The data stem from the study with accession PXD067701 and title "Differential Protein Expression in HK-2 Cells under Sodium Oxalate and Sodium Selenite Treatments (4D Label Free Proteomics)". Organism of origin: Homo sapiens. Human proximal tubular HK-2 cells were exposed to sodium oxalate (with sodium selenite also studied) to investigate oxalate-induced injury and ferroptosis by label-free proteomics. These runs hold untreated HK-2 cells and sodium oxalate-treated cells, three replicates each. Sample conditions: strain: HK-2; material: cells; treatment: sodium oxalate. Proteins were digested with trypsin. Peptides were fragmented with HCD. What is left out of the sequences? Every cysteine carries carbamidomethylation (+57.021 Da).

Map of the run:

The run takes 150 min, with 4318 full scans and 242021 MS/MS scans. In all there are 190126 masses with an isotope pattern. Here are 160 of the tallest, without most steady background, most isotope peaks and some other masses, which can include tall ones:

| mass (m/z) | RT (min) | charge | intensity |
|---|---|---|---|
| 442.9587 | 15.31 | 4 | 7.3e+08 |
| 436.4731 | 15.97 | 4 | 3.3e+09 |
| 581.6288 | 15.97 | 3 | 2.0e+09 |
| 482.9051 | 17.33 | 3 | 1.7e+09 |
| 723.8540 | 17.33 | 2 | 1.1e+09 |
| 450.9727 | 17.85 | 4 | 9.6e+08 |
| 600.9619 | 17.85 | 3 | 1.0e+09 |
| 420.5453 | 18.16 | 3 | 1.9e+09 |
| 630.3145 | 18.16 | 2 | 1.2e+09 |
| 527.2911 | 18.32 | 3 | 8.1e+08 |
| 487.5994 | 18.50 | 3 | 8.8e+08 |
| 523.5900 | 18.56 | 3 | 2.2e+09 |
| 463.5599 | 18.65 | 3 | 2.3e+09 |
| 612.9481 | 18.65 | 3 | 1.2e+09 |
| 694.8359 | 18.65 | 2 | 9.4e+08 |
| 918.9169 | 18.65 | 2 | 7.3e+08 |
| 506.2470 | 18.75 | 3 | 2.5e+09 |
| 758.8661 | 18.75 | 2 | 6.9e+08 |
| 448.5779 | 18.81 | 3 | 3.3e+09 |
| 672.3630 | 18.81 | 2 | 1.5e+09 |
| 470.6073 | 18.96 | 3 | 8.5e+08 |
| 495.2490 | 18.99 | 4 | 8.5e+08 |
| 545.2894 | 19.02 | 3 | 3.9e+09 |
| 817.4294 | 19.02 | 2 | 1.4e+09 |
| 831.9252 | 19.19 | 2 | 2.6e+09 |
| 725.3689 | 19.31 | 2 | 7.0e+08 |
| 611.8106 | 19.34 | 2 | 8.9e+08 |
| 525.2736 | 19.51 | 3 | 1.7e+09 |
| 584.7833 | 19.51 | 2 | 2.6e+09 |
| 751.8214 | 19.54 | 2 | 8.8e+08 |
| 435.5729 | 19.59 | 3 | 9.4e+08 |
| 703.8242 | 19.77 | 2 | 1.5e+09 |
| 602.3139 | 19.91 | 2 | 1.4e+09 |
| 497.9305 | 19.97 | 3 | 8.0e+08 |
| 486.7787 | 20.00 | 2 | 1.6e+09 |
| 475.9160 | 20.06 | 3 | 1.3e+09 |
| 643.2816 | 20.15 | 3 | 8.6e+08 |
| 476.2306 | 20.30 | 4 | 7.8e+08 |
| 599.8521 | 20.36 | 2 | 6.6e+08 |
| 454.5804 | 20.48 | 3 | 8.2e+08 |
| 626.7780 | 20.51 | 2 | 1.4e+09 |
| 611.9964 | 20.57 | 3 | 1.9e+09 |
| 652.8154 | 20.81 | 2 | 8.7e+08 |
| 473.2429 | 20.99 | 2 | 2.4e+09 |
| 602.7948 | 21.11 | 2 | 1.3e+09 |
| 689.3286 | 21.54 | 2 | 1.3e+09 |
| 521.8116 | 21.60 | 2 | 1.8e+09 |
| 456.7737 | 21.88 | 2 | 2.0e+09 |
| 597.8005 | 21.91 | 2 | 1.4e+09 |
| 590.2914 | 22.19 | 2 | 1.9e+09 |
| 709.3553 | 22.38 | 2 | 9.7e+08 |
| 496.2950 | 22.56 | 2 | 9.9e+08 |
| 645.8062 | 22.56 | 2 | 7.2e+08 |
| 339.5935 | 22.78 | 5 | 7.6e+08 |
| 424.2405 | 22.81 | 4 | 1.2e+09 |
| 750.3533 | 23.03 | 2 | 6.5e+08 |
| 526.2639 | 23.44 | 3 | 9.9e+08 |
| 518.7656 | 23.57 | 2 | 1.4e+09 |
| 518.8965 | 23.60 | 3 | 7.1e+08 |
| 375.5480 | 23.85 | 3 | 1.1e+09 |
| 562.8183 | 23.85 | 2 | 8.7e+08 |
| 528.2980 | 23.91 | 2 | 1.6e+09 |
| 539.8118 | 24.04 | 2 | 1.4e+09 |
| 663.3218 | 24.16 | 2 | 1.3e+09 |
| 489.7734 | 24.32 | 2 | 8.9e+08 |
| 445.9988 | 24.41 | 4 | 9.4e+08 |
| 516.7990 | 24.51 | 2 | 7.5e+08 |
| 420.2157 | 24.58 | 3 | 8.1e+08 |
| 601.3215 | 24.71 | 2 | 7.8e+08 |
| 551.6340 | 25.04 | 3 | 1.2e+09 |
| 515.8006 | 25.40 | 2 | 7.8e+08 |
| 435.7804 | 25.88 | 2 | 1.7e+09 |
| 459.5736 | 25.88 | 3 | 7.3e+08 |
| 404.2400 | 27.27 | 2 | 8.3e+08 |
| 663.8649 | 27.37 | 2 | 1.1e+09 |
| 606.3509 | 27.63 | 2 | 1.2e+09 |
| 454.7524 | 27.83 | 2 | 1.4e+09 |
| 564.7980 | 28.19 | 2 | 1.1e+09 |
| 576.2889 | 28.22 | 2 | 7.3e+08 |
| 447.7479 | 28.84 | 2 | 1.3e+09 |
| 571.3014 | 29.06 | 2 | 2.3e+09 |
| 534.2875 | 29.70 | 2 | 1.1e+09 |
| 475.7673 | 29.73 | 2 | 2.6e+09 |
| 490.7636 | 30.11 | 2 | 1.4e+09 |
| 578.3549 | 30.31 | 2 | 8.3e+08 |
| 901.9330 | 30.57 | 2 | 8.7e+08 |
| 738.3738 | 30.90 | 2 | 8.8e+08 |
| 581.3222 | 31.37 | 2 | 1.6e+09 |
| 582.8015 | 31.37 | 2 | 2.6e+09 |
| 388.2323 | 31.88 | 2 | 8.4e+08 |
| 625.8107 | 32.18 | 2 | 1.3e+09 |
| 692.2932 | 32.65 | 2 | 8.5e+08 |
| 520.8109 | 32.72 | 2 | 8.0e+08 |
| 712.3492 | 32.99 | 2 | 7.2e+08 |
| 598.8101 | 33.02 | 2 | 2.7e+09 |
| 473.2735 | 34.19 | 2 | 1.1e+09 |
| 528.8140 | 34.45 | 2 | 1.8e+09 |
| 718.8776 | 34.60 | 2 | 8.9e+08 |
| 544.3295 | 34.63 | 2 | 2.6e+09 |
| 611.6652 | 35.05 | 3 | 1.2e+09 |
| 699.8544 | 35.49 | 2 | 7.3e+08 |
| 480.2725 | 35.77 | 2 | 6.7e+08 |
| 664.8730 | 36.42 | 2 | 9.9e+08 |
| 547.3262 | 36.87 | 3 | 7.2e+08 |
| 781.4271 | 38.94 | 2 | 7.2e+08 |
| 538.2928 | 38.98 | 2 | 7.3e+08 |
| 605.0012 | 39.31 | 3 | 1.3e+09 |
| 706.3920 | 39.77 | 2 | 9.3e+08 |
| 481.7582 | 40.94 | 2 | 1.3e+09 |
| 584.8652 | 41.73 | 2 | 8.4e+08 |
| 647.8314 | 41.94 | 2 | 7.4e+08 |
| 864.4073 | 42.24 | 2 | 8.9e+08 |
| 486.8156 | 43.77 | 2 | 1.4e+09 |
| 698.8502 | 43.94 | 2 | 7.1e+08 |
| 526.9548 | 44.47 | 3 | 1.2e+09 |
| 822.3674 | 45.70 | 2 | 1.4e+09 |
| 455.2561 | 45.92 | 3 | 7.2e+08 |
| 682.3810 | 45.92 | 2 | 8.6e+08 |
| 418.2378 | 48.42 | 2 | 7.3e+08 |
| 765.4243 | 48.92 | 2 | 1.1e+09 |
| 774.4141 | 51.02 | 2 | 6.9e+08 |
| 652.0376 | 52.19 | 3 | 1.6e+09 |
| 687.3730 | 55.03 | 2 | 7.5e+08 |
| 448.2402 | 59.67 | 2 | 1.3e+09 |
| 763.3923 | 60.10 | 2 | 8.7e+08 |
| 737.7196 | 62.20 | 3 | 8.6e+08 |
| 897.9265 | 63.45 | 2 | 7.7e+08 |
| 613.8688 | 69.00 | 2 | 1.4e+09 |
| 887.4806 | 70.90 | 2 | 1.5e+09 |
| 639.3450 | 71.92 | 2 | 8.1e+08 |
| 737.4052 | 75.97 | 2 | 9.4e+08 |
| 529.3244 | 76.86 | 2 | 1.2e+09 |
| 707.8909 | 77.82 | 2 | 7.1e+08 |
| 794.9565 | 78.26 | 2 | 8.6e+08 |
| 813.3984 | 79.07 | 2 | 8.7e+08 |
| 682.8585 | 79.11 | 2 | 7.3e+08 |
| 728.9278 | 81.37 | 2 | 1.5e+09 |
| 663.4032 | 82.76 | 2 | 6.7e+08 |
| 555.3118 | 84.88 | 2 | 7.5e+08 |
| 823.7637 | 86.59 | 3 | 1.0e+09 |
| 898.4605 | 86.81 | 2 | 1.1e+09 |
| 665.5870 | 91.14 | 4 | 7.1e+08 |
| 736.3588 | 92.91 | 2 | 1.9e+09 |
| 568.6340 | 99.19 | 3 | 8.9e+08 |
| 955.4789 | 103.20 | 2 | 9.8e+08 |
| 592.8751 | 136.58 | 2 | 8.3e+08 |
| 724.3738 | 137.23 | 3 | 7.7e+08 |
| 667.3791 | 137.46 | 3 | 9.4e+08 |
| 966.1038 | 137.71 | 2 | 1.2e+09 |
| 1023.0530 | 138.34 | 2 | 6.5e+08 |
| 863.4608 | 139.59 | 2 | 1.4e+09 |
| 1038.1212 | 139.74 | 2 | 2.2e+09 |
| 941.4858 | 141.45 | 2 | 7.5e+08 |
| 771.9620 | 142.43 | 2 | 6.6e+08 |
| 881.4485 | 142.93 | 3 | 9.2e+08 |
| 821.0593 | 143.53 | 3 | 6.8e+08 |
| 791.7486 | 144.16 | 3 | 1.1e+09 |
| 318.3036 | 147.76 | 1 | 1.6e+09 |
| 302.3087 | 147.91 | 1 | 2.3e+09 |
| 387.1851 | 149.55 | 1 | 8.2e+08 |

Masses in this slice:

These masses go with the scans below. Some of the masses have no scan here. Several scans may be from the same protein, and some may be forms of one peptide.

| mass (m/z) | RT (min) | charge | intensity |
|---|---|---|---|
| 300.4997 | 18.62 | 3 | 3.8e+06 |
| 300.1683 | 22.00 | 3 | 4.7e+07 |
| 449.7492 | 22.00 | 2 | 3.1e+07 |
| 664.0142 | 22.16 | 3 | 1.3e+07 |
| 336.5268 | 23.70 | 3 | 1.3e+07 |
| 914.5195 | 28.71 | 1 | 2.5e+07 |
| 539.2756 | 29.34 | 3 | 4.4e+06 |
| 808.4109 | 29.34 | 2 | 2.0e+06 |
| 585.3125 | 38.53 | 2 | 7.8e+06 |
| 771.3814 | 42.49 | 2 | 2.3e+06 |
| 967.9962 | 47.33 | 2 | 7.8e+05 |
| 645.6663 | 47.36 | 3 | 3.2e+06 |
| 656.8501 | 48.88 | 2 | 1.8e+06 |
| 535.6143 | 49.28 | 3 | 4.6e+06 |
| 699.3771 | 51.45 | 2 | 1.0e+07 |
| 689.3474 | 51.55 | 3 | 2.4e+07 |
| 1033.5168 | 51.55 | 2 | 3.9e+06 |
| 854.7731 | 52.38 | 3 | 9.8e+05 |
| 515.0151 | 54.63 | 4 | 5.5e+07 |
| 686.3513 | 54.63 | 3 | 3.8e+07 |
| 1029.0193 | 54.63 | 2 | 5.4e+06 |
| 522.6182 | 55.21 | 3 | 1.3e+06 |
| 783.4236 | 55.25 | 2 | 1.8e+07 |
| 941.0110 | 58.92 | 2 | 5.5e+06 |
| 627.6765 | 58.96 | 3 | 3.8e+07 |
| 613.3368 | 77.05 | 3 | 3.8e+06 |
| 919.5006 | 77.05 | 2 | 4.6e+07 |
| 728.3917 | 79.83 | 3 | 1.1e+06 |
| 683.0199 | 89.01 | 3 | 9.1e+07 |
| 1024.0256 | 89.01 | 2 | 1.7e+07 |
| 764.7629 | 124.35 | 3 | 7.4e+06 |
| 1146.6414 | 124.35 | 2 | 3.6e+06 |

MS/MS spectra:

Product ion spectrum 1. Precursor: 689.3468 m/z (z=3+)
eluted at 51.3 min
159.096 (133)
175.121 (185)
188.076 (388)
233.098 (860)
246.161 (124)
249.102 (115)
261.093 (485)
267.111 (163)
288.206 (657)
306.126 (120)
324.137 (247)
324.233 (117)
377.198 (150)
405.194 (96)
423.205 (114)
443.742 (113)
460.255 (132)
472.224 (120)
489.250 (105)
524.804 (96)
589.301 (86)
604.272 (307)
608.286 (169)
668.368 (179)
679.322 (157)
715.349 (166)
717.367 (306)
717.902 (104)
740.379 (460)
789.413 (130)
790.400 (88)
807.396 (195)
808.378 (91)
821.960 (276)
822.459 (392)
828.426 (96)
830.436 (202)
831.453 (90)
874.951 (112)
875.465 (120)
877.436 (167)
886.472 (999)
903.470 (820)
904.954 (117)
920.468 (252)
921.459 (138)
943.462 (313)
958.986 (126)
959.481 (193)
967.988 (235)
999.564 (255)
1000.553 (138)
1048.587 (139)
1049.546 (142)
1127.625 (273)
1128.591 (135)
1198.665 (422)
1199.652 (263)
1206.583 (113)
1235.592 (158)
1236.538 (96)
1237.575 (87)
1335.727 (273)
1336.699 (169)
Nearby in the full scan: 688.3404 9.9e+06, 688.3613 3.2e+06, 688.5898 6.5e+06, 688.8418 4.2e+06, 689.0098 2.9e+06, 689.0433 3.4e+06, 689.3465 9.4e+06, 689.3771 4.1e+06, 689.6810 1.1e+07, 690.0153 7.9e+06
Candidate peptides:
* MEGGGAEVHAQLPSLEGDLR (secure)
Fragment annotation: y_1 (175.12) | y_2 (288.21) | y_4 (460.26) | y_5 (589.30) | y_7 (789.41) | y_8 (886.47) | y_8^2+ (443.74) | y_9 (999.56) | y_10 (1127.63) | y_11 (1198.67) | y_12 (1335.73) | y_12^2+ (668.37) | y_13^2+ (717.90) | y_17^2+ (874.95) | y_18^2+ (903.47) | y_19^2+ (967.99) | b_2 (261.09) | y_19-18^2+ (958.99) | y_19-17^2+ (959.48) | a_2 (233.10)

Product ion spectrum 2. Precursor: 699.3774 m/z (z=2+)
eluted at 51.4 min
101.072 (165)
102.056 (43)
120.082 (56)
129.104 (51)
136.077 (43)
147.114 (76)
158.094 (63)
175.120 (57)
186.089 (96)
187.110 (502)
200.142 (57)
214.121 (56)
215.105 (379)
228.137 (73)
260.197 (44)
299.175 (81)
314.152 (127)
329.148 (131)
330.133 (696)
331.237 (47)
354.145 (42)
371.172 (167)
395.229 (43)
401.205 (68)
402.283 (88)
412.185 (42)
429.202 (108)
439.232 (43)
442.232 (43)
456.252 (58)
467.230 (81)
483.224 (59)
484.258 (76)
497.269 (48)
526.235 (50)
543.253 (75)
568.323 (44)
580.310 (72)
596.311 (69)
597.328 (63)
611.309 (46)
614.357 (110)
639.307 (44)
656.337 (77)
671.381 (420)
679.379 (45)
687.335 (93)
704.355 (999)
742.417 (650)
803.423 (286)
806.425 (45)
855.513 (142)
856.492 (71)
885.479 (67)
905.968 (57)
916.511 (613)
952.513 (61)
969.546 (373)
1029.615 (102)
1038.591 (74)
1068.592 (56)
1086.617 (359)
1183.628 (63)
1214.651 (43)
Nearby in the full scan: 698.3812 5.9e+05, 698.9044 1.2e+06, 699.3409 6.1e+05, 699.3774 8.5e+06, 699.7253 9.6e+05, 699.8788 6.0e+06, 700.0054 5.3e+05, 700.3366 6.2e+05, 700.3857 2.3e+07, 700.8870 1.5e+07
Candidate peptides:
* DVDVNIAGPDAALK (secure)
Fragment annotation: y_1 (147.11) | y_2 (260.20) | y_3 (331.24) | y_6 (614.36) | y_7 (671.38) | y_8 (742.42) | y_10 (969.55) | b_2 (215.11) | b_3 (330.13) | b_4 (429.20) | b_6 (656.34) | y_1-18 (129.10) | y_6-17 (597.33) | y_10-17 (952.51) | b_6-17 (639.31) | a_2 (187.11) | a_4 (401.21) | NI-28 internal (200.14) | VN internal (214.12) | NI internal (228.14) | NIA internal (299.18) | DVN internal (329.15) | DVNI internal (442.23)

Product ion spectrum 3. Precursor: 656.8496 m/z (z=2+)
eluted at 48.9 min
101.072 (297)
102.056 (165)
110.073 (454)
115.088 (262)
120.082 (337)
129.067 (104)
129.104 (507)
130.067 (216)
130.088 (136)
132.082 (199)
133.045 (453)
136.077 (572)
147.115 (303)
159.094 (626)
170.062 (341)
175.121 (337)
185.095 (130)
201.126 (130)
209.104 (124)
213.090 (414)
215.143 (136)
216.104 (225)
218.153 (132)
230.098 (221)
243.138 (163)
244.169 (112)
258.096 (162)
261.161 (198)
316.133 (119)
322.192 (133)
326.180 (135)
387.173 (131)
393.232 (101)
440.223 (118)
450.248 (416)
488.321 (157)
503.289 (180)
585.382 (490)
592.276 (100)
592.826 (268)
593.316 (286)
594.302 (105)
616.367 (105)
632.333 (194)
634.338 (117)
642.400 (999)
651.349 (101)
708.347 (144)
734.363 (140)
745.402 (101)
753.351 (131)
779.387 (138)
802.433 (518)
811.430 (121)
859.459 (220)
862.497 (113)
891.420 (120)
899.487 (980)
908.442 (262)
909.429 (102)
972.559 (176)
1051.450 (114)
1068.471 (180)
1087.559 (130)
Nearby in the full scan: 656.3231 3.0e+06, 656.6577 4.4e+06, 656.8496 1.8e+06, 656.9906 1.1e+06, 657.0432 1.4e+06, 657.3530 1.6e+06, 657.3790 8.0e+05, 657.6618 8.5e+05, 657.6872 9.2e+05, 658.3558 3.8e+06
Candidate peptides:
* GAPDINIEGLDAK (probable)
Fragment annotation: y_1 (147.12) | y_2 (218.15) | y_5 (503.29) | y_6 (632.33) | y_7 (745.40) | y_8 (859.46) | y_9 (972.56) | y_10 (1087.56) | y_11^2+ (592.83) | b_2 (129.07) | y_1-18 (129.10) | y_1-17 (130.09) | y_2-17 (201.13) | a_2 (101.07) | imm. E (102.06)

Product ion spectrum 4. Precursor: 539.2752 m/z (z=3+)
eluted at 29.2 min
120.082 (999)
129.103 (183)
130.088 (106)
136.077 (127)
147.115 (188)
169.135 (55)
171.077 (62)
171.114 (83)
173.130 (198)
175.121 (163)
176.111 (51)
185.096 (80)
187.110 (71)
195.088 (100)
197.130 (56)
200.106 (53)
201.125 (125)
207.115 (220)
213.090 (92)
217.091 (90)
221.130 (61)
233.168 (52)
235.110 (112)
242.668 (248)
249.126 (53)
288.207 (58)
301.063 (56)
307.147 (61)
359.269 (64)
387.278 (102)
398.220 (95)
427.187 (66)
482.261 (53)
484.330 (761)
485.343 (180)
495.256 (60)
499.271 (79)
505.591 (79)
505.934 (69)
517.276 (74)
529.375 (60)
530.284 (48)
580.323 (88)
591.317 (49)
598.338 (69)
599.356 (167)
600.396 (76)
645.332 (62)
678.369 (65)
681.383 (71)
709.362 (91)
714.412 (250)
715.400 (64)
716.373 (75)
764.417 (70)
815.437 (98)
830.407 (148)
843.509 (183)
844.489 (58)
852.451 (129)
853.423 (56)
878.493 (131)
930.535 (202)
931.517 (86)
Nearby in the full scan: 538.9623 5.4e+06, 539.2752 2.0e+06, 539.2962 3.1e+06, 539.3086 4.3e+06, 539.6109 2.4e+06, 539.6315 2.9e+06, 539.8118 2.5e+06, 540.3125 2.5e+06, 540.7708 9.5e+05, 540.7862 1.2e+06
Candidate peptides:
* TPDVDVHGPDWHLK (uncertain)
Fragment annotation: y_1 (147.12) | y_7 (852.45) | y_8^2+ (495.26) | y_1-18 (129.10) | y_1-17 (130.09) | a_2 (171.11)

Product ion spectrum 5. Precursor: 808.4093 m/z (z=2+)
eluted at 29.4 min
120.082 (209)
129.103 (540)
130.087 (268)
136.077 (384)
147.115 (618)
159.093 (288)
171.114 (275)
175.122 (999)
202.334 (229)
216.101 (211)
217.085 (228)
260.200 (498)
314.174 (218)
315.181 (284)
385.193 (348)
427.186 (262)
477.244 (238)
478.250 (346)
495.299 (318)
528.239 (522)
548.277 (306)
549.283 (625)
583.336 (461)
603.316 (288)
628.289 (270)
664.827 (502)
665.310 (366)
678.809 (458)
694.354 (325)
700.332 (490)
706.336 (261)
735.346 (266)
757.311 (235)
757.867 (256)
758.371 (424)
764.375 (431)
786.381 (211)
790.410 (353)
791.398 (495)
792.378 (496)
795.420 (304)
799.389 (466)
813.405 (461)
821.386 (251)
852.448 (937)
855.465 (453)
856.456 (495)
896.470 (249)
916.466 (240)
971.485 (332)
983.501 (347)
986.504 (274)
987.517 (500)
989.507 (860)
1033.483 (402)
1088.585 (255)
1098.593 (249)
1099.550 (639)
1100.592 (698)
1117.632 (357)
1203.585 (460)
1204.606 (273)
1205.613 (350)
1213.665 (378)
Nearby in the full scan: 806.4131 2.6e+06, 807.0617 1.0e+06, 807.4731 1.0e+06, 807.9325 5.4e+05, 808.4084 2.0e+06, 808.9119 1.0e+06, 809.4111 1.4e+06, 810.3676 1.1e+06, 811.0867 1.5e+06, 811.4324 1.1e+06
Candidate peptides:
* TPDVDVHGPDWHLK (probable)
Fragment annotation: y_1 (147.12) | y_2 (260.20) | y_4 (583.34) | y_6 (795.42) | y_7 (852.45) | y_8 (989.51) | y_9 (1088.59) | y_10 (1203.59) | y_13^2+ (757.87) | b_5 (528.24) | b_7 (764.38) | b_8 (821.39) | b_10 (1033.48) | b_12^2+ (678.81) | b_13^2+ (735.35) | y_1-18 (129.10) | y_1-17 (130.09) | y_8-18 (971.49) | y_12-18^2+ (700.33) | a_2 (171.11) | precursor-18^2+ (799.39) | VDV internal (314.17) | PDVD internal (427.19) | imm. W (159.09) | y_13^2+ isotope (758.37)

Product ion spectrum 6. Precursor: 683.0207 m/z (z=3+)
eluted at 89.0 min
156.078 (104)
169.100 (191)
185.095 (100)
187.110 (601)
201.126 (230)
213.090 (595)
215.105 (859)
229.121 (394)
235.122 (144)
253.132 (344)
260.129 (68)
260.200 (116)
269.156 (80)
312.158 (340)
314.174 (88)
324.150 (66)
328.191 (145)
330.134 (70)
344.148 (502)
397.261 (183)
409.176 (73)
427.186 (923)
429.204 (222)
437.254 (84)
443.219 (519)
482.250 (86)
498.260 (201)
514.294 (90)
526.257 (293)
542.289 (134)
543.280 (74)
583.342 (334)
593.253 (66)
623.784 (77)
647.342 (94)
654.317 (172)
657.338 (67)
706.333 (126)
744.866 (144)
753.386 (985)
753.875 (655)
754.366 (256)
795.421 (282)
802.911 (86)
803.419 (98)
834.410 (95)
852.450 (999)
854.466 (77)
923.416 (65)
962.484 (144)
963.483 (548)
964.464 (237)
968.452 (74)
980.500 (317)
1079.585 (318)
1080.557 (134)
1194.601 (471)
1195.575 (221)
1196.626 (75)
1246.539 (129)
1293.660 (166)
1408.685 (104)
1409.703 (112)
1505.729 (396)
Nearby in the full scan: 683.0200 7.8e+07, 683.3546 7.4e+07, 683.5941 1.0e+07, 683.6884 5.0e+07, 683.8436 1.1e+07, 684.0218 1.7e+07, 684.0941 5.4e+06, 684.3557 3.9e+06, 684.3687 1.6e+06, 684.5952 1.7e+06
Candidate peptides:
* VDIDVPDVDVQGPDWHLK (secure)
Fragment annotation: y_2 (260.20) | y_3 (397.26) | y_4 (583.34) | y_6 (795.42) | y_7 (852.45) | y_8 (980.50) | y_9 (1079.59) | y_10 (1194.60) | y_11 (1293.66) | y_11^2+ (647.34) | y_12 (1408.69) | y_13 (1505.73) | y_13^2+ (753.39) | y_14^2+ (802.91) | b_2 (215.11) | b_3 (328.19) | b_4 (443.22) | b_5 (542.29) | b_7 (754.37) | b_9 (968.45) | b_11 (1195.58) | y_8-18 (962.48) | y_8-17 (963.48) | y_8-17^2+ (482.25) | y_13-17^2+ (744.87) | a_2 (187.11) | a_5 (514.29) | PD-28 internal (185.10) | DI-28 internal (201.13) | PD internal (213.09) | DI internal (229.12) | DVP internal (312.16) | VDV internal (314.17) | WH internal (324.15) | DVD internal (330.13) | DID internal (344.15) | DVPD internal (427.19) | DVDV internal (429.20) | PDVDV internal (526.26) | PDVDVQ internal (654.32) | y_14^2+ isotope (803.42)

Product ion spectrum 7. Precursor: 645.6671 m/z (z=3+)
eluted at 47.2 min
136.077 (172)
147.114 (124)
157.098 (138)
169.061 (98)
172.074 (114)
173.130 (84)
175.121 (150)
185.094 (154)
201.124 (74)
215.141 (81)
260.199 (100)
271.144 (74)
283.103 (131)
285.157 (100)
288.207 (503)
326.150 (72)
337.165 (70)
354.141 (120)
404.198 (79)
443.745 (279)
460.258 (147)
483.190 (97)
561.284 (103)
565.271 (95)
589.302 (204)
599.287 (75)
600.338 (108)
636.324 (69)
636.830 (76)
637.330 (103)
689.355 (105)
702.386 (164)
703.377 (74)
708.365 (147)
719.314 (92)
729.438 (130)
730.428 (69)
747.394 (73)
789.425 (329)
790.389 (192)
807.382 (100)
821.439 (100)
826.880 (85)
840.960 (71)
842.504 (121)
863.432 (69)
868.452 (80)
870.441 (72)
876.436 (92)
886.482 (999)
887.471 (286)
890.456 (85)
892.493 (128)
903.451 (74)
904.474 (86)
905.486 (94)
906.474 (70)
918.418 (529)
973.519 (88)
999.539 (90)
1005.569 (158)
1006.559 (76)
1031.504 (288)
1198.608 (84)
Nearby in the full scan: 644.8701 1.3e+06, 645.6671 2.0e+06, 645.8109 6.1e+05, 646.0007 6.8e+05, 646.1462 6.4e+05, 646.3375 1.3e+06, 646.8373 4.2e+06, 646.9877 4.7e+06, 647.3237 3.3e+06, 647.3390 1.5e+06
Relative to scan 1, this peptide measures about 131.04 Da lighter. Recurring here: scan 1's y_1, y_2, y_4, y_5, y_7, y_8 and y_8^2+.
Candidate peptides:
* EGGGAEVHAQLPSLEGDLR (probable)
Fragment annotation: y_1 (175.12) | y_2 (288.21) | y_4 (460.26) | y_5 (589.30) | y_6 (702.39) | y_7 (789.43) | y_8 (886.48) | y_8^2+ (443.75) | b_2-18 (169.06) | b_5-18 (354.14) | b_6-18 (483.19) | b_8-18 (719.31) | b_10-18 (918.42) | b_11-18 (1031.50) | b_12-17^2+ (565.27) | GGG internal (172.07) | HAQ internal (337.17)

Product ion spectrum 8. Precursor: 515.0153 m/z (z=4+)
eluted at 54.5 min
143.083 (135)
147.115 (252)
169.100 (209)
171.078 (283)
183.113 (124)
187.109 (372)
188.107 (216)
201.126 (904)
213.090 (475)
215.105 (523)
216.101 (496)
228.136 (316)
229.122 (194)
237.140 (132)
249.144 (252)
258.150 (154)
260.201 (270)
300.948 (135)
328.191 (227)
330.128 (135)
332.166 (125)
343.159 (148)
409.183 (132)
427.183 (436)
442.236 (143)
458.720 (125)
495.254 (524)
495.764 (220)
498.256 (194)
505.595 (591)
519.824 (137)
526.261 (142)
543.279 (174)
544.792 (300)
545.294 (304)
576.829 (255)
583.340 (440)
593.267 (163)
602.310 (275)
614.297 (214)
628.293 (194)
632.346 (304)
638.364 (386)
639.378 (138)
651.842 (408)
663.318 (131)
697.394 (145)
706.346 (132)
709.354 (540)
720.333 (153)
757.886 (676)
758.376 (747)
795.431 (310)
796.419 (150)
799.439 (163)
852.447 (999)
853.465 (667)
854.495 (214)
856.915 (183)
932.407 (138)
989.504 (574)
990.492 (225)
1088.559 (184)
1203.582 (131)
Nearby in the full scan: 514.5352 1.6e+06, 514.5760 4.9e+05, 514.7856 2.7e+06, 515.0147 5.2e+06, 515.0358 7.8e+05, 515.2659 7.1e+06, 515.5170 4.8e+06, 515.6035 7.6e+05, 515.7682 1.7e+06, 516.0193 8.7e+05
Compared with scan 5, the neutral mass is about 441.23 Da heavier. Shared peaks include scan 5's y_1, y_2, y_4, y_6, y_7 and y_8.
Candidate peptides:
* VDINTPDVDVHGPDWHLK (secure)
Fragment annotation: y_1 (147.12) | y_2 (260.20) | y_4 (583.34) | y_6 (795.43) | y_7 (852.45) | y_8 (989.50) | y_8^2+ (495.25) | y_9 (1088.56) | y_9^2+ (544.79) | y_10^2+ (602.31) | y_11^2+ (651.84) | y_12^2+ (709.35) | y_13^2+ (757.89) | y_13^3+ (505.60) | b_2 (215.11) | b_3 (328.19) | b_4 (442.24) | b_5 (543.28) | y_15-17^2+ (856.92) | b_5-17 (526.26) | a_2 (187.11) | PDVDVH internal (663.32) | y_9^2+ isotope (545.29)

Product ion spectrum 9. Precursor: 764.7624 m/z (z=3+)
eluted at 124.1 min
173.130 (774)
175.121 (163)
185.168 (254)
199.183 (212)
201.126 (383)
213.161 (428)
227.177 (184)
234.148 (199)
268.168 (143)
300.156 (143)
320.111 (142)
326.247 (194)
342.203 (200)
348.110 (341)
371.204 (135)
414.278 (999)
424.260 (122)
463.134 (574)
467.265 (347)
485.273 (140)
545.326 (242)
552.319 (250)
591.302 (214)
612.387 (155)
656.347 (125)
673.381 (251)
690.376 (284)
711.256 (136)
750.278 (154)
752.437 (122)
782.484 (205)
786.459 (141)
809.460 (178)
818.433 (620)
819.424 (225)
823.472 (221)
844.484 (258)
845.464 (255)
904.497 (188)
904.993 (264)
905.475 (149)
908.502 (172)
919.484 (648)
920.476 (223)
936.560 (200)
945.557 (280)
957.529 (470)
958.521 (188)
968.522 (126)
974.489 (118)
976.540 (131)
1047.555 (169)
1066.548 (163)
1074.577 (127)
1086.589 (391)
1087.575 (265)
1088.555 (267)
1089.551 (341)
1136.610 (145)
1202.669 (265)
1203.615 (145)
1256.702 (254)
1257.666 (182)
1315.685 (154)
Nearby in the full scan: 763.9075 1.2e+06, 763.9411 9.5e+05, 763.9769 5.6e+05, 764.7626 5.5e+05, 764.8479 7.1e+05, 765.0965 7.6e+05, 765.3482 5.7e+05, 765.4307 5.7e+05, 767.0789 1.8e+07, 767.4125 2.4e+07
Candidate peptides:
* TVGGGLPGIGVQGLEGNLQMPGIK (probable)
Fragment annotation: y_4 (414.28) | y_5 (545.33) | y_6 (673.38) | y_7 (786.46) | y_9 (957.53) | y_10 (1086.59) | y_12 (1256.70) | y_18^2+ (904.50) | b_2 (201.13) | b_6 (485.27) | b_9 (752.44) | b_10 (809.46) | y_6-17 (656.35) | y_23-17^2+ (1087.58) | b_6-18 (467.27) | a_2 (173.13) | GLP internal (268.17) | GLE internal (300.16) | PGIGV internal (424.26) | PGIGVQ internal (552.32) | y_18^2+ isotope (904.99)

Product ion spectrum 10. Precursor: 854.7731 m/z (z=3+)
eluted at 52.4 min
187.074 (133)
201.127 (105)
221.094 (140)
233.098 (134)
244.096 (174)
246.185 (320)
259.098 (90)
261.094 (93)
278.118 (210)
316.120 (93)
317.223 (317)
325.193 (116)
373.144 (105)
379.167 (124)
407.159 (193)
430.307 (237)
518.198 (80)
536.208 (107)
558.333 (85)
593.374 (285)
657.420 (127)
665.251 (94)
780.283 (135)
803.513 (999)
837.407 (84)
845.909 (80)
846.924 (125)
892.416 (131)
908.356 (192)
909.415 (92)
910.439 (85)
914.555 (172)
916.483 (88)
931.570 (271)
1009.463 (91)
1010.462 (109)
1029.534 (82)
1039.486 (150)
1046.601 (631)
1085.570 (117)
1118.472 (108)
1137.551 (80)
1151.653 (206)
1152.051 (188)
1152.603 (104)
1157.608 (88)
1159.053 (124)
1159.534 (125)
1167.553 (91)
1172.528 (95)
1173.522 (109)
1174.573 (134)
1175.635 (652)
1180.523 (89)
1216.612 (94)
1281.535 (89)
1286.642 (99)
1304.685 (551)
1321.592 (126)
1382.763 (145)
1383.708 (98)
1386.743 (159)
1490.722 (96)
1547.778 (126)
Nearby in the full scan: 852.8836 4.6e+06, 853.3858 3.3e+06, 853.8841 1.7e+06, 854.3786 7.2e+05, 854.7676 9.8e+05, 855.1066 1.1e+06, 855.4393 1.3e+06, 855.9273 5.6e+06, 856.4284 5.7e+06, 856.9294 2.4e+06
Relative to scan 1, this peptide measures about 496.28 Da heavier. The peaks in common include scan 1's b_2. Shifted by that mass: scan 1's y_5 to 1085.57 (y_10 here), y_8 to 1382.76 (y_13 here).
Candidate peptides:
* MEGGGAEVHAQLPSLEGDLRGPDVK (uncertain)
Fragment annotation: y_2 (246.19) | y_10 (1085.57) | y_13 (1382.76) | y_17^2+ (916.48) | b_2 (261.09) | b_12 (1180.52) | b_23^2+ (1159.05) | a_2 (233.10)

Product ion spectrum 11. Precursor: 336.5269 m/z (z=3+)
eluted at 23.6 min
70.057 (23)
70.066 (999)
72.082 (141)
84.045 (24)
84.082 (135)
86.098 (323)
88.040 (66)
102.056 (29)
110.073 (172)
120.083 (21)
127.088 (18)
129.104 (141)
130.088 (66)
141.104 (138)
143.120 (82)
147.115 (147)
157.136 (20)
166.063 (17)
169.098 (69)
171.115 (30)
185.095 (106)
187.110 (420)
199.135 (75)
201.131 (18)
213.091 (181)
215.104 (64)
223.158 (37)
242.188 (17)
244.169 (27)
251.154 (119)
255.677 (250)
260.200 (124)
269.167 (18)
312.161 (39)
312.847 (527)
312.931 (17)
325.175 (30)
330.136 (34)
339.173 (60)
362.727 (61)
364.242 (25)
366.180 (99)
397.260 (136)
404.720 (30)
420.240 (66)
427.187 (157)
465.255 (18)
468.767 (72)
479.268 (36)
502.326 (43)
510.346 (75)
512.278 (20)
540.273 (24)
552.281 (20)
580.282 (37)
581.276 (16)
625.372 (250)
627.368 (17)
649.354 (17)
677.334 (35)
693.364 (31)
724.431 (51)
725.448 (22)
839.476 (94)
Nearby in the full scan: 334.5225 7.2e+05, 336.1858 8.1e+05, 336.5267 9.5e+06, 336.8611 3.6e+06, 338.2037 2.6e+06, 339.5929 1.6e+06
Candidate peptides:
* APDVDLHLK (secure)
Fragment annotation: y_1 (147.12) | y_2 (260.20) | y_3 (397.26) | y_3^2+ (199.14) | y_4 (510.35) | y_4^2+ (255.68) | y_5 (625.37) | y_6^2+ (362.73) | y_7 (839.48) | y_7^2+ (420.24) | y_8^2+ (468.77) | y_8^3+ (312.85) | b_2 (169.10) | y_1-18 (129.10) | y_1-17 (130.09) | y_2-18 (242.19) | a_2 (141.10) | PD-28 internal (185.10) | DV-28 internal (187.11) | PD internal (213.09) | DV internal (215.10) | LH-28 internal (223.16) | LH internal (251.15) | PDV internal (312.16) | DVD internal (330.14) | LHL internal (364.24) | DLH internal (366.18) | PDVD internal (427.19) | VDLH internal (465.26) | DLHL internal (479.27) | PDVDL internal (540.27) | PDVDLH internal (677.33) | imm. P (70.07) | imm. V (72.08) | imm. K-17 (84.08) | imm. L/I (86.10) | imm. D (88.04) | imm. H (110.07)

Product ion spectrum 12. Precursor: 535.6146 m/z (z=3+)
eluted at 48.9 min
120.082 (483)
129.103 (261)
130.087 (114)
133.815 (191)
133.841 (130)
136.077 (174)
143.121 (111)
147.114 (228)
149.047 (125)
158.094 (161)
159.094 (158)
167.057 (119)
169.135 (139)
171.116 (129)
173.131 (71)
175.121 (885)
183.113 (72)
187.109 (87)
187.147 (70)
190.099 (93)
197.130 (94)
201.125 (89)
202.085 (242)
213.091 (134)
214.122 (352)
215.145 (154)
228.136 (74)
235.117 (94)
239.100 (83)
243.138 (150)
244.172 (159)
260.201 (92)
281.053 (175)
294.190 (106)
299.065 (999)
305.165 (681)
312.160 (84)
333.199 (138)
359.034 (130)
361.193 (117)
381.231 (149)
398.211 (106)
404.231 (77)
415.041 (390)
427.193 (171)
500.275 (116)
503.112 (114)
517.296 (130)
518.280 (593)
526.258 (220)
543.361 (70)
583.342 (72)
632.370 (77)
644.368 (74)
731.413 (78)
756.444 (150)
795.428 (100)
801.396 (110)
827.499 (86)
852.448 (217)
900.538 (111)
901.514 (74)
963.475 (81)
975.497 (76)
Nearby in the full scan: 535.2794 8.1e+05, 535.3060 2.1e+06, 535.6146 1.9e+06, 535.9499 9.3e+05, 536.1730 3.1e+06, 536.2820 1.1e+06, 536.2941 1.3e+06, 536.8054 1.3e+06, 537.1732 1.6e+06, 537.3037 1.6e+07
Compared with scan 6, this peptide measures about 442.22 Da lighter. Recurring here: that scan's y_2, y_4, y_6 and y_7.
Candidate peptides:
* VPDVDVQGPDWHLK (probable)
Fragment annotation: y_1 (147.11) | y_2 (260.20) | y_4 (583.34) | y_6 (795.43) | y_6^2+ (398.21) | y_7 (852.45) | b_2 (197.13) | b_3 (312.16) | b_5 (526.26) | y_1-18 (129.10) | y_1-17 (130.09) | y_8-17 (963.48) | a_2 (169.14) | imm. W (159.09)

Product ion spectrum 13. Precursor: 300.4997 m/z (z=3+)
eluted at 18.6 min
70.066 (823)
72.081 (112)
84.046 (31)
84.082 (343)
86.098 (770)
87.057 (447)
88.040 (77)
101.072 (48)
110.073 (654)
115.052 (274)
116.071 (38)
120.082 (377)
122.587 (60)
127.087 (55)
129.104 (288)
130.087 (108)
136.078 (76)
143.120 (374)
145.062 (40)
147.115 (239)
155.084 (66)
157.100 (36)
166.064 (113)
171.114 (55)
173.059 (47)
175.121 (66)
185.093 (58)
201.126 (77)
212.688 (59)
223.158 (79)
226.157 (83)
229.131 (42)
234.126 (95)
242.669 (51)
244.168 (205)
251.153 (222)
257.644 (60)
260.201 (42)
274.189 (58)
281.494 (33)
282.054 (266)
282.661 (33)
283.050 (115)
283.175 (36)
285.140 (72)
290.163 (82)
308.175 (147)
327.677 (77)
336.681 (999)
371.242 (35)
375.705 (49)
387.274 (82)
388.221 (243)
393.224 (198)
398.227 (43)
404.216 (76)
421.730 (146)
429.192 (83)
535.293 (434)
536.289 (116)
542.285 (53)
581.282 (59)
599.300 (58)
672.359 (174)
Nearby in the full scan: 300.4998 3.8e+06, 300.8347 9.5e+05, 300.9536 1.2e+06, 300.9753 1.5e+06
Candidate peptides:
* GGLHFSGPK (secure)
Fragment annotation: y_1 (147.12) | y_2 (244.17) | y_2^2+ (122.59) | y_4 (388.22) | y_5 (535.29) | y_6 (672.36) | y_6^2+ (336.68) | y_7^2+ (393.22) | y_8^2+ (421.73) | y_8^3+ (281.49) | b_2 (115.05) | b_6 (599.30) | y_1-18 (129.10) | y_1-17 (130.09) | y_2-18 (226.16) | y_6-18^2+ (327.68) | b_6-18 (581.28) | a_2 (87.06) | GP-28 internal (127.09) | GL-28 internal (143.12) | SG internal (145.06) | GP internal (155.08) | GL internal (171.11) | LH-28 internal (223.16) | LH internal (251.15) | HF internal (285.14) | GLH internal (308.18) | HFSG internal (429.19) | imm. P (70.07) | imm. K-17 (84.08) | imm. L/I (86.10) | imm. H (110.07) | imm. F (120.08)

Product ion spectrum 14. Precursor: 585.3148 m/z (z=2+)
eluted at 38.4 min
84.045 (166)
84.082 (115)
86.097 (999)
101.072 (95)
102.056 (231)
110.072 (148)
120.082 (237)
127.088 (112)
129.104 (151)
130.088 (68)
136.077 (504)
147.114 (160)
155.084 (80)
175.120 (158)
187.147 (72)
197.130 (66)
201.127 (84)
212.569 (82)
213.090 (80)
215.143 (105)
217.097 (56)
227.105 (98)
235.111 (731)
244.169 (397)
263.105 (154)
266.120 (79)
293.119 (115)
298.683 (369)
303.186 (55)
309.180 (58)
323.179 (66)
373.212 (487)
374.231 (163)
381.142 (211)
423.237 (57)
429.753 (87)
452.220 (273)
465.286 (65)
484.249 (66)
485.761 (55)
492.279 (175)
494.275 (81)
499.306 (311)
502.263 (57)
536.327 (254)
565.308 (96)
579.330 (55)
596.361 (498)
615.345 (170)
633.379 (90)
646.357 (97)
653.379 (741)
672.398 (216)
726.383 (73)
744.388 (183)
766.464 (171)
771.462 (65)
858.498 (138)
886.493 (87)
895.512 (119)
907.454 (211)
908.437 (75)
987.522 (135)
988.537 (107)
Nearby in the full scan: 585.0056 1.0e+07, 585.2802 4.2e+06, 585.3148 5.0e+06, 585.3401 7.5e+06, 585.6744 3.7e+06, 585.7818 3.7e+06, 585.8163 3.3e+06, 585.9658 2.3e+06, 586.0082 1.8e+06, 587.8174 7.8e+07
Candidate peptides:
* EGPDVDVTLPK (secure)
Fragment annotation: y_1 (147.11) | y_2 (244.17) | y_6 (672.40) | y_7 (771.46) | y_8 (886.49) | y_9^2+ (492.28) | y_1-18 (129.10) | y_1-17 (130.09) | b_3-18 (266.12) | b_4-18 (381.14) | b_9-18 (908.44) | a_1 (102.06) | imm. E-18 (84.05) | imm. K-17 (84.08) | imm. L/I (86.10)

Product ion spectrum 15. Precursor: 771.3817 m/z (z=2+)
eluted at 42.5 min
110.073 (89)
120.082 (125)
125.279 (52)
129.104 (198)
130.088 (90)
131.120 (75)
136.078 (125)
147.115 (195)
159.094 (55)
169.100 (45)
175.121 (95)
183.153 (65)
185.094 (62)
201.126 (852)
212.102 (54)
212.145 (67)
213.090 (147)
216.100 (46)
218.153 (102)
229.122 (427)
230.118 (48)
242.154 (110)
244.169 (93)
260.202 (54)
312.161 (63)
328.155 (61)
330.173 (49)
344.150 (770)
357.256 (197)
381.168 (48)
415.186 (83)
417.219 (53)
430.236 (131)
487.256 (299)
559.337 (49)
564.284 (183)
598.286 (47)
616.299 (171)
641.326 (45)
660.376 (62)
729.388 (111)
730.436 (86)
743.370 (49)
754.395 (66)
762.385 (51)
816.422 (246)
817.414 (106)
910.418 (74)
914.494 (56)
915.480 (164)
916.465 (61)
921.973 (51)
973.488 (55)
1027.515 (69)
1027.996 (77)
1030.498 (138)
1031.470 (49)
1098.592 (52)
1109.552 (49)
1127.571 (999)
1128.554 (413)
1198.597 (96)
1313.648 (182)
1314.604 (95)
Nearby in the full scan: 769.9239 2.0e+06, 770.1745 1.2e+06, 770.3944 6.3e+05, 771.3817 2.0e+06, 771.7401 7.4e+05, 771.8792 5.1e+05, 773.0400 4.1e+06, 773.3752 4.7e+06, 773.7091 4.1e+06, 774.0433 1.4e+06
Candidate peptides:
* DIDAPDVSIEGPDAK (secure)
Fragment annotation: y_1 (147.12) | y_2 (218.15) | y_4 (430.24) | y_5 (487.26) | y_6 (616.30) | y_7 (729.39) | y_8 (816.42) | y_9 (915.48) | y_11 (1127.57) | y_11^2+ (564.28) | y_12 (1198.60) | y_13 (1313.65) | b_2 (229.12) | b_3 (344.15) | b_4 (415.19) | y_1-18 (129.10) | y_1-17 (130.09) | y_6-18 (598.29) | y_11-18 (1109.55) | a_2 (201.13) | precursor-18^2+ (762.39) | AP internal (169.10) | PD-28 internal (185.09) | PD internal (213.09) | PDV internal (312.16) | PDVSIE internal (641.33)

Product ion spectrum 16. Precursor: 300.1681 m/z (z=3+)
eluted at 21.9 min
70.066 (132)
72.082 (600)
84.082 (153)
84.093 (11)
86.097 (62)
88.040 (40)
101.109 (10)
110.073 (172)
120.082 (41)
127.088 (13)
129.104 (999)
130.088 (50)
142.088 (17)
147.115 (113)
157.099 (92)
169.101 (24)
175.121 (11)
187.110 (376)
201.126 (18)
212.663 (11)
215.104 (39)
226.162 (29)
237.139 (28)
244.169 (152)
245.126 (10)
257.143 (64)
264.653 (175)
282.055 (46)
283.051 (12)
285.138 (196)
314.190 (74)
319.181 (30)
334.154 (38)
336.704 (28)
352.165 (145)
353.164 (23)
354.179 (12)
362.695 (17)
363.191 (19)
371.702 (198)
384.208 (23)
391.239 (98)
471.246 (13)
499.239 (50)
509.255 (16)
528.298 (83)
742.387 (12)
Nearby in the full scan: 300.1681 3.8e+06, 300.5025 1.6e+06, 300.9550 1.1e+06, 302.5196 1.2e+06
Candidate peptides:
* GVDVHFPK (secure)
Fragment annotation: y_1 (147.12) | y_2 (244.17) | y_3 (391.24) | y_4 (528.30) | y_4^2+ (264.65) | y_5^2+ (314.19) | y_6^2+ (371.70) | b_2 (157.10) | y_1-17 (130.09) | y_6-18^2+ (362.70) | y_6-17^2+ (363.19) | a_2 (129.10) | VD-28 internal (187.11) | VD internal (215.10) | VH internal (237.14) | HF-28 internal (257.14) | HF internal (285.14) | DVH internal (352.17) | VHF internal (384.21) | DVHF internal (499.24) | imm. P (70.07) | imm. V (72.08) | imm. K-17 (84.08) | imm. D (88.04) | imm. K (101.11) | imm. H (110.07) | imm. F (120.08)

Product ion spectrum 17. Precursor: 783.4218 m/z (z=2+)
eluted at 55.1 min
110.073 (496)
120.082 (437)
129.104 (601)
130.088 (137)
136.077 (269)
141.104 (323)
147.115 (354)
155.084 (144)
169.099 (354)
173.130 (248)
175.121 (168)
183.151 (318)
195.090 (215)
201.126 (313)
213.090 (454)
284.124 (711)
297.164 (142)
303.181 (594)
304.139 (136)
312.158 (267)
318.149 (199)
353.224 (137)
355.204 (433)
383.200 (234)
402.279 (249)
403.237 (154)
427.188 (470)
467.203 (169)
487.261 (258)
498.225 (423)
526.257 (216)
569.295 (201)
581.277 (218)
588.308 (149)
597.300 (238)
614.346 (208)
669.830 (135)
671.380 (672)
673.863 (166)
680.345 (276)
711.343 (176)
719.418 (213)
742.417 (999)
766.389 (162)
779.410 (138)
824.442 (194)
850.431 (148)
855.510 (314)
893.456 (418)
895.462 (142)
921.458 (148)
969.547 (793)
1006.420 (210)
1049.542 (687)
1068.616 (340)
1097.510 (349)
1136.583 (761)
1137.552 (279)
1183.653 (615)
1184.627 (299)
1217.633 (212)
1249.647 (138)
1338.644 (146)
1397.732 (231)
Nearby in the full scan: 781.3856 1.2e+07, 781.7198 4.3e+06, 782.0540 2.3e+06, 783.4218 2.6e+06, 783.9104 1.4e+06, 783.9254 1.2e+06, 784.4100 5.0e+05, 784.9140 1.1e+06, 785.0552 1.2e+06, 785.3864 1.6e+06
Relative to scan 2, the neutral mass is about 168.09 Da heavier. Recurring here: that scan's y_1, y_7, y_8 and y_10. Shifted by that mass: scan 2's b_2 to 383.20 (b_4 here), b_3 to 498.23 (b_5 here), b_4 to 597.30 (b_6 here).
Candidate peptides:
* APDVDVNIAGPDAALK (secure)
Fragment annotation: y_1 (147.12) | y_4 (402.28) | y_7 (671.38) | y_8 (742.42) | y_9 (855.51) | y_10 (969.55) | y_11 (1068.62) | y_12 (1183.65) | y_14 (1397.73) | b_2 (169.10) | b_3 (284.12) | b_4 (383.20) | b_5 (498.23) | b_6 (597.30) | b_7 (711.34) | b_9 (895.46) | b_11 (1049.54) | y_1-18 (129.10) | y_1-17 (130.09) | a_2 (141.10) | a_4 (355.20) | PDV internal (312.16) | PDVD internal (427.19) | PDVDV internal (526.26)

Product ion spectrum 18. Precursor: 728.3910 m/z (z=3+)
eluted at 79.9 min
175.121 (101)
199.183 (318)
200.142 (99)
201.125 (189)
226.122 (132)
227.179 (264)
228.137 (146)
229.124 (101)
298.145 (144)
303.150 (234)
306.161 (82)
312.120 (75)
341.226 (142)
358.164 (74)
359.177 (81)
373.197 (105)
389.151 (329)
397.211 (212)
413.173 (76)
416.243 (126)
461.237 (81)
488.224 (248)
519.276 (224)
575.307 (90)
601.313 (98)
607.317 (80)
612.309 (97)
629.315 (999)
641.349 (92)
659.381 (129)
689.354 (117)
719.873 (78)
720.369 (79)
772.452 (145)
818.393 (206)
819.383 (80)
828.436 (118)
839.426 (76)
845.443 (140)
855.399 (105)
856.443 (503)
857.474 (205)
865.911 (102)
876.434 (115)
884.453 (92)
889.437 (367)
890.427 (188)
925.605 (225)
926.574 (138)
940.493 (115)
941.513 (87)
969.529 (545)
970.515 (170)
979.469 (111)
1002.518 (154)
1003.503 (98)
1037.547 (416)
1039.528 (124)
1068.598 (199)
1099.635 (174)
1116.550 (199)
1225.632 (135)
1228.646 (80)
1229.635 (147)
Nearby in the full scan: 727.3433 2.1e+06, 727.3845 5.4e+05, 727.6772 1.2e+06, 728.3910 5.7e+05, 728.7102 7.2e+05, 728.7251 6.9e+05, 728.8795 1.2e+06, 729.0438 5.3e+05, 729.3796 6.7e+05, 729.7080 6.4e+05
Candidate peptides:
* [Carbamyl]-MKLPQFGISTPGSDLHVNAK (outside chance)
* MK[Carbamyl]LPQFGISTPGSDLHVNAK (outside chance)
Positional isomers that this scan does not fully resolve.
Fragment annotation for the first candidate: y_9 (940.49) | y_10 (1037.55) | y_10^2+ (519.28) | y_12 (1225.63) | y_17^2+ (884.45) | b_2 (303.15) | b_5 (641.35) | b_7 (845.44) | y_2-18 (200.14) | y_2-17 (201.13)

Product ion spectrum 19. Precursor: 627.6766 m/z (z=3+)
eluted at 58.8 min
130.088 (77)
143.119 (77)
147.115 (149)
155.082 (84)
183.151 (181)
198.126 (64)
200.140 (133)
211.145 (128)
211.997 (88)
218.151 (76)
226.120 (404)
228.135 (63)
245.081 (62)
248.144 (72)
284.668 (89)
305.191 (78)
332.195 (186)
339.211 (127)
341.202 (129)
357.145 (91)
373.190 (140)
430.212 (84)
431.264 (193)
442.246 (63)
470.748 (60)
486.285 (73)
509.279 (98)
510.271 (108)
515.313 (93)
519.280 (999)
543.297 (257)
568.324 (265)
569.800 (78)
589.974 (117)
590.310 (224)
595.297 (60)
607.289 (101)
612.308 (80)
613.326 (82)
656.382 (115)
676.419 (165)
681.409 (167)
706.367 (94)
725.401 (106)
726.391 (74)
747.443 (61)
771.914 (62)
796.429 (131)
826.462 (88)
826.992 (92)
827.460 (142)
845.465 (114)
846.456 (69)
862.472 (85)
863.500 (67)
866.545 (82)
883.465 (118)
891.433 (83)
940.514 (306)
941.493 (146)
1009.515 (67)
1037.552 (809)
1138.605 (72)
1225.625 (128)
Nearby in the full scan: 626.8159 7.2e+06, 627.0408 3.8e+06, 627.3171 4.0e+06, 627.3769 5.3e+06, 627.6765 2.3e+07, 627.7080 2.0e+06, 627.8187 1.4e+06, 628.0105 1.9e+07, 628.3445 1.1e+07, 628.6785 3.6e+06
Candidate peptides:
* LPQFGISTPGSDLHVNAK (secure)
Fragment annotation: y_1 (147.12) | y_2 (218.15) | y_3 (332.20) | y_4 (431.26) | y_5 (568.32) | y_5^2+ (284.67) | y_6 (681.41) | y_7 (796.43) | y_8 (883.47) | y_9^2+ (470.75) | y_10 (1037.55) | y_10^2+ (519.28) | y_11 (1138.61) | y_11^2+ (569.80) | y_12 (1225.63) | y_15^2+ (771.91) | y_17^3+ (589.97) | b_2 (211.15) | b_5 (543.30) | b_6 (656.38) | y_1-17 (130.09) | y_2-18 (200.14) | y_10-18^2+ (510.27) | b_7-18 (725.40) | b_7-17 (726.39) | b_8-18 (826.46) | a_2 (183.15) | PG internal (155.08) | PQ-28 internal (198.13) | PQ internal (226.12) | PGSD internal (357.15) | PQF internal (373.19) | PQFG internal (430.21) | PGSDLH internal (607.29) | y_17^3+ isotope (590.31)

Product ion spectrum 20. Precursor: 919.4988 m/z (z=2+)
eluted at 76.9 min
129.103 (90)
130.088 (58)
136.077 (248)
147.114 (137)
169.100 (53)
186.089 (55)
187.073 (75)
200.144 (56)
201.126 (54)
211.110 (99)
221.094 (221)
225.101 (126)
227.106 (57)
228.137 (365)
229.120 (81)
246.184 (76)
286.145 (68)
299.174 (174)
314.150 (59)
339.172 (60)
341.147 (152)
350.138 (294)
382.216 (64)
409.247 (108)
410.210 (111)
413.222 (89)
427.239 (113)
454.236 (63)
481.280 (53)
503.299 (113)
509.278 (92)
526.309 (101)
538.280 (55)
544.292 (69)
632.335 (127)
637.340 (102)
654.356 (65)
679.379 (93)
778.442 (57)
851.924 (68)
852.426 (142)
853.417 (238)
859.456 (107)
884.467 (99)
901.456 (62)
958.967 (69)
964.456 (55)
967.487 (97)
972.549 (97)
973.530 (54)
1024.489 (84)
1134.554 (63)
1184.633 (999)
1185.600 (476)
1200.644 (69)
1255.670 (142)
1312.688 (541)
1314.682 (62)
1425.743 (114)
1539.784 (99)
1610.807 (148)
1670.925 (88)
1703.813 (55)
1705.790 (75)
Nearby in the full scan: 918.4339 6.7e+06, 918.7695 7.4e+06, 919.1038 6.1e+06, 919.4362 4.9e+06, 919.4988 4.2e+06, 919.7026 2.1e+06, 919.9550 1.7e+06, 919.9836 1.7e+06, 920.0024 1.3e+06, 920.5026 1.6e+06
Against scan 3, the neutral mass is about 525.30 Da heavier. Shared peaks include that scan's y_1, y_6, y_8 and y_9. Shifted by that mass: scan 3's b_2 to 654.36 (b_7 here).
Candidate peptides:
* VQANLGAPDINIEGLDAK (secure)
Fragment annotation: y_1 (147.11) | y_6 (632.34) | y_8 (859.46) | y_9 (972.55) | y_10^2+ (544.29) | y_11 (1184.63) | y_12 (1255.67) | y_13 (1312.69) | b_2 (228.14) | b_3 (299.17) | b_4 (413.22) | b_5 (526.31) | b_7 (654.36) | y_1-18 (129.10) | y_1-17 (130.09) | y_2-17 (201.13) | b_2-17 (211.11) | b_5-17 (509.28) | b_7-17 (637.34) | a_2 (200.14) | AP internal (169.10) | AN internal (186.09) | EG internal (187.07) | DI internal (229.12) | GLD internal (286.15) | QAN internal (314.15) | GAPD internal (341.15)

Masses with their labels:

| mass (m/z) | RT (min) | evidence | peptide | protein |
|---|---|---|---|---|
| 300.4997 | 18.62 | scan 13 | GGLHFSGPK | AHNAK |
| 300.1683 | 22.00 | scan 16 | GVDVHFPK | AHNAK |
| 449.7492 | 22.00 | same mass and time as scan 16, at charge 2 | GVDVHFPK | AHNAK |
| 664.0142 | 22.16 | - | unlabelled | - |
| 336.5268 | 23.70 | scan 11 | APDVDLHLK | AHNAK |
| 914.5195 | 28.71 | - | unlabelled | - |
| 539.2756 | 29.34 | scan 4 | TPDVDVHGPDWHLK (uncertain) | AHNAK, if the peptide is right |
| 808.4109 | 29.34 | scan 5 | TPDVDVHGPDWHLK | AHNAK |
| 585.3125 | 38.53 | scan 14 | EGPDVDVTLPK | AHNAK |
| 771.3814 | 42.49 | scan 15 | DIDAPDVSIEGPDAK | AHNAK |
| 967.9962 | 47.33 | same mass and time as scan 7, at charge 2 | EGGGAEVHAQLPSLEGDLR | AHNAK |
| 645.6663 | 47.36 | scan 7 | EGGGAEVHAQLPSLEGDLR | AHNAK |
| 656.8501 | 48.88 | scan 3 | GAPDINIEGLDAK | AHNAK |
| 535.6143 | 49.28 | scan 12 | VPDVDVQGPDWHLK | AHNAK |
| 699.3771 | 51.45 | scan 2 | DVDVNIAGPDAALK | AHNAK |
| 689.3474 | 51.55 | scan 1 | MEGGGAEVHAQLPSLEGDLR | AHNAK |
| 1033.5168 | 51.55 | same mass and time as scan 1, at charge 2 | MEGGGAEVHAQLPSLEGDLR | AHNAK |
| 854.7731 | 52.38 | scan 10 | MEGGGAEVHAQLPSLEGDLRGPDVK (uncertain) | AHNAK, if the peptide is right |
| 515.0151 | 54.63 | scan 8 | VDINTPDVDVHGPDWHLK | AHNAK |
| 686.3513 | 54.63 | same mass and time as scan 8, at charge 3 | VDINTPDVDVHGPDWHLK | AHNAK |
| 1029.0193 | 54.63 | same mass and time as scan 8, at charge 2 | VDINTPDVDVHGPDWHLK | AHNAK |
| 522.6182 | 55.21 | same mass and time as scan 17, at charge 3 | APDVDVNIAGPDAALK | AHNAK |
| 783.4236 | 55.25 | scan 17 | APDVDVNIAGPDAALK | AHNAK |
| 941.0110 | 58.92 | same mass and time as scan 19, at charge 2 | LPQFGISTPGSDLHVNAK | AHNAK |
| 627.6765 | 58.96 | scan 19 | LPQFGISTPGSDLHVNAK | AHNAK |
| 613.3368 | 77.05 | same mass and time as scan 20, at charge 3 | VQANLGAPDINIEGLDAK | AHNAK |
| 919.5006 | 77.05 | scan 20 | VQANLGAPDINIEGLDAK | AHNAK |
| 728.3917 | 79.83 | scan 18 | [Carbamyl]-MKLPQFGISTPGSDLHVNAK (only a guess) | AHNAK, if the peptide is right |
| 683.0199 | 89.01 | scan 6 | VDIDVPDVDVQGPDWHLK | AHNAK |
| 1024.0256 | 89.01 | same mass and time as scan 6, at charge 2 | VDIDVPDVDVQGPDWHLK | AHNAK |
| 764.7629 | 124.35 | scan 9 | TVGGGLPGIGVQGLEGNLQMPGIK | AHNAK |
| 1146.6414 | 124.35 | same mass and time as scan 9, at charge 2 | TVGGGLPGIGVQGLEGNLQMPGIK | AHNAK |

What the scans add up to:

- Scans 1, 2, 3, 5, 6, 7, 8, 9, 11, 12, 13, 14, 15, 16, 17, 19 and 20: 17 peptides of Neuroblast differentiation-associated protein AHNAK (AHNAK, Q09666). These scans cover residues 4170-4187, 4332-4342, 4353-4367, 4762-4779, 4918-4926, 5057-5072, 5164-5181, 5248-5267, 5408-5425, 5475-5498, 5615-5623 and 5679-5686 of its 5890 residues. Scans 4, 10 and 18 may belong here too.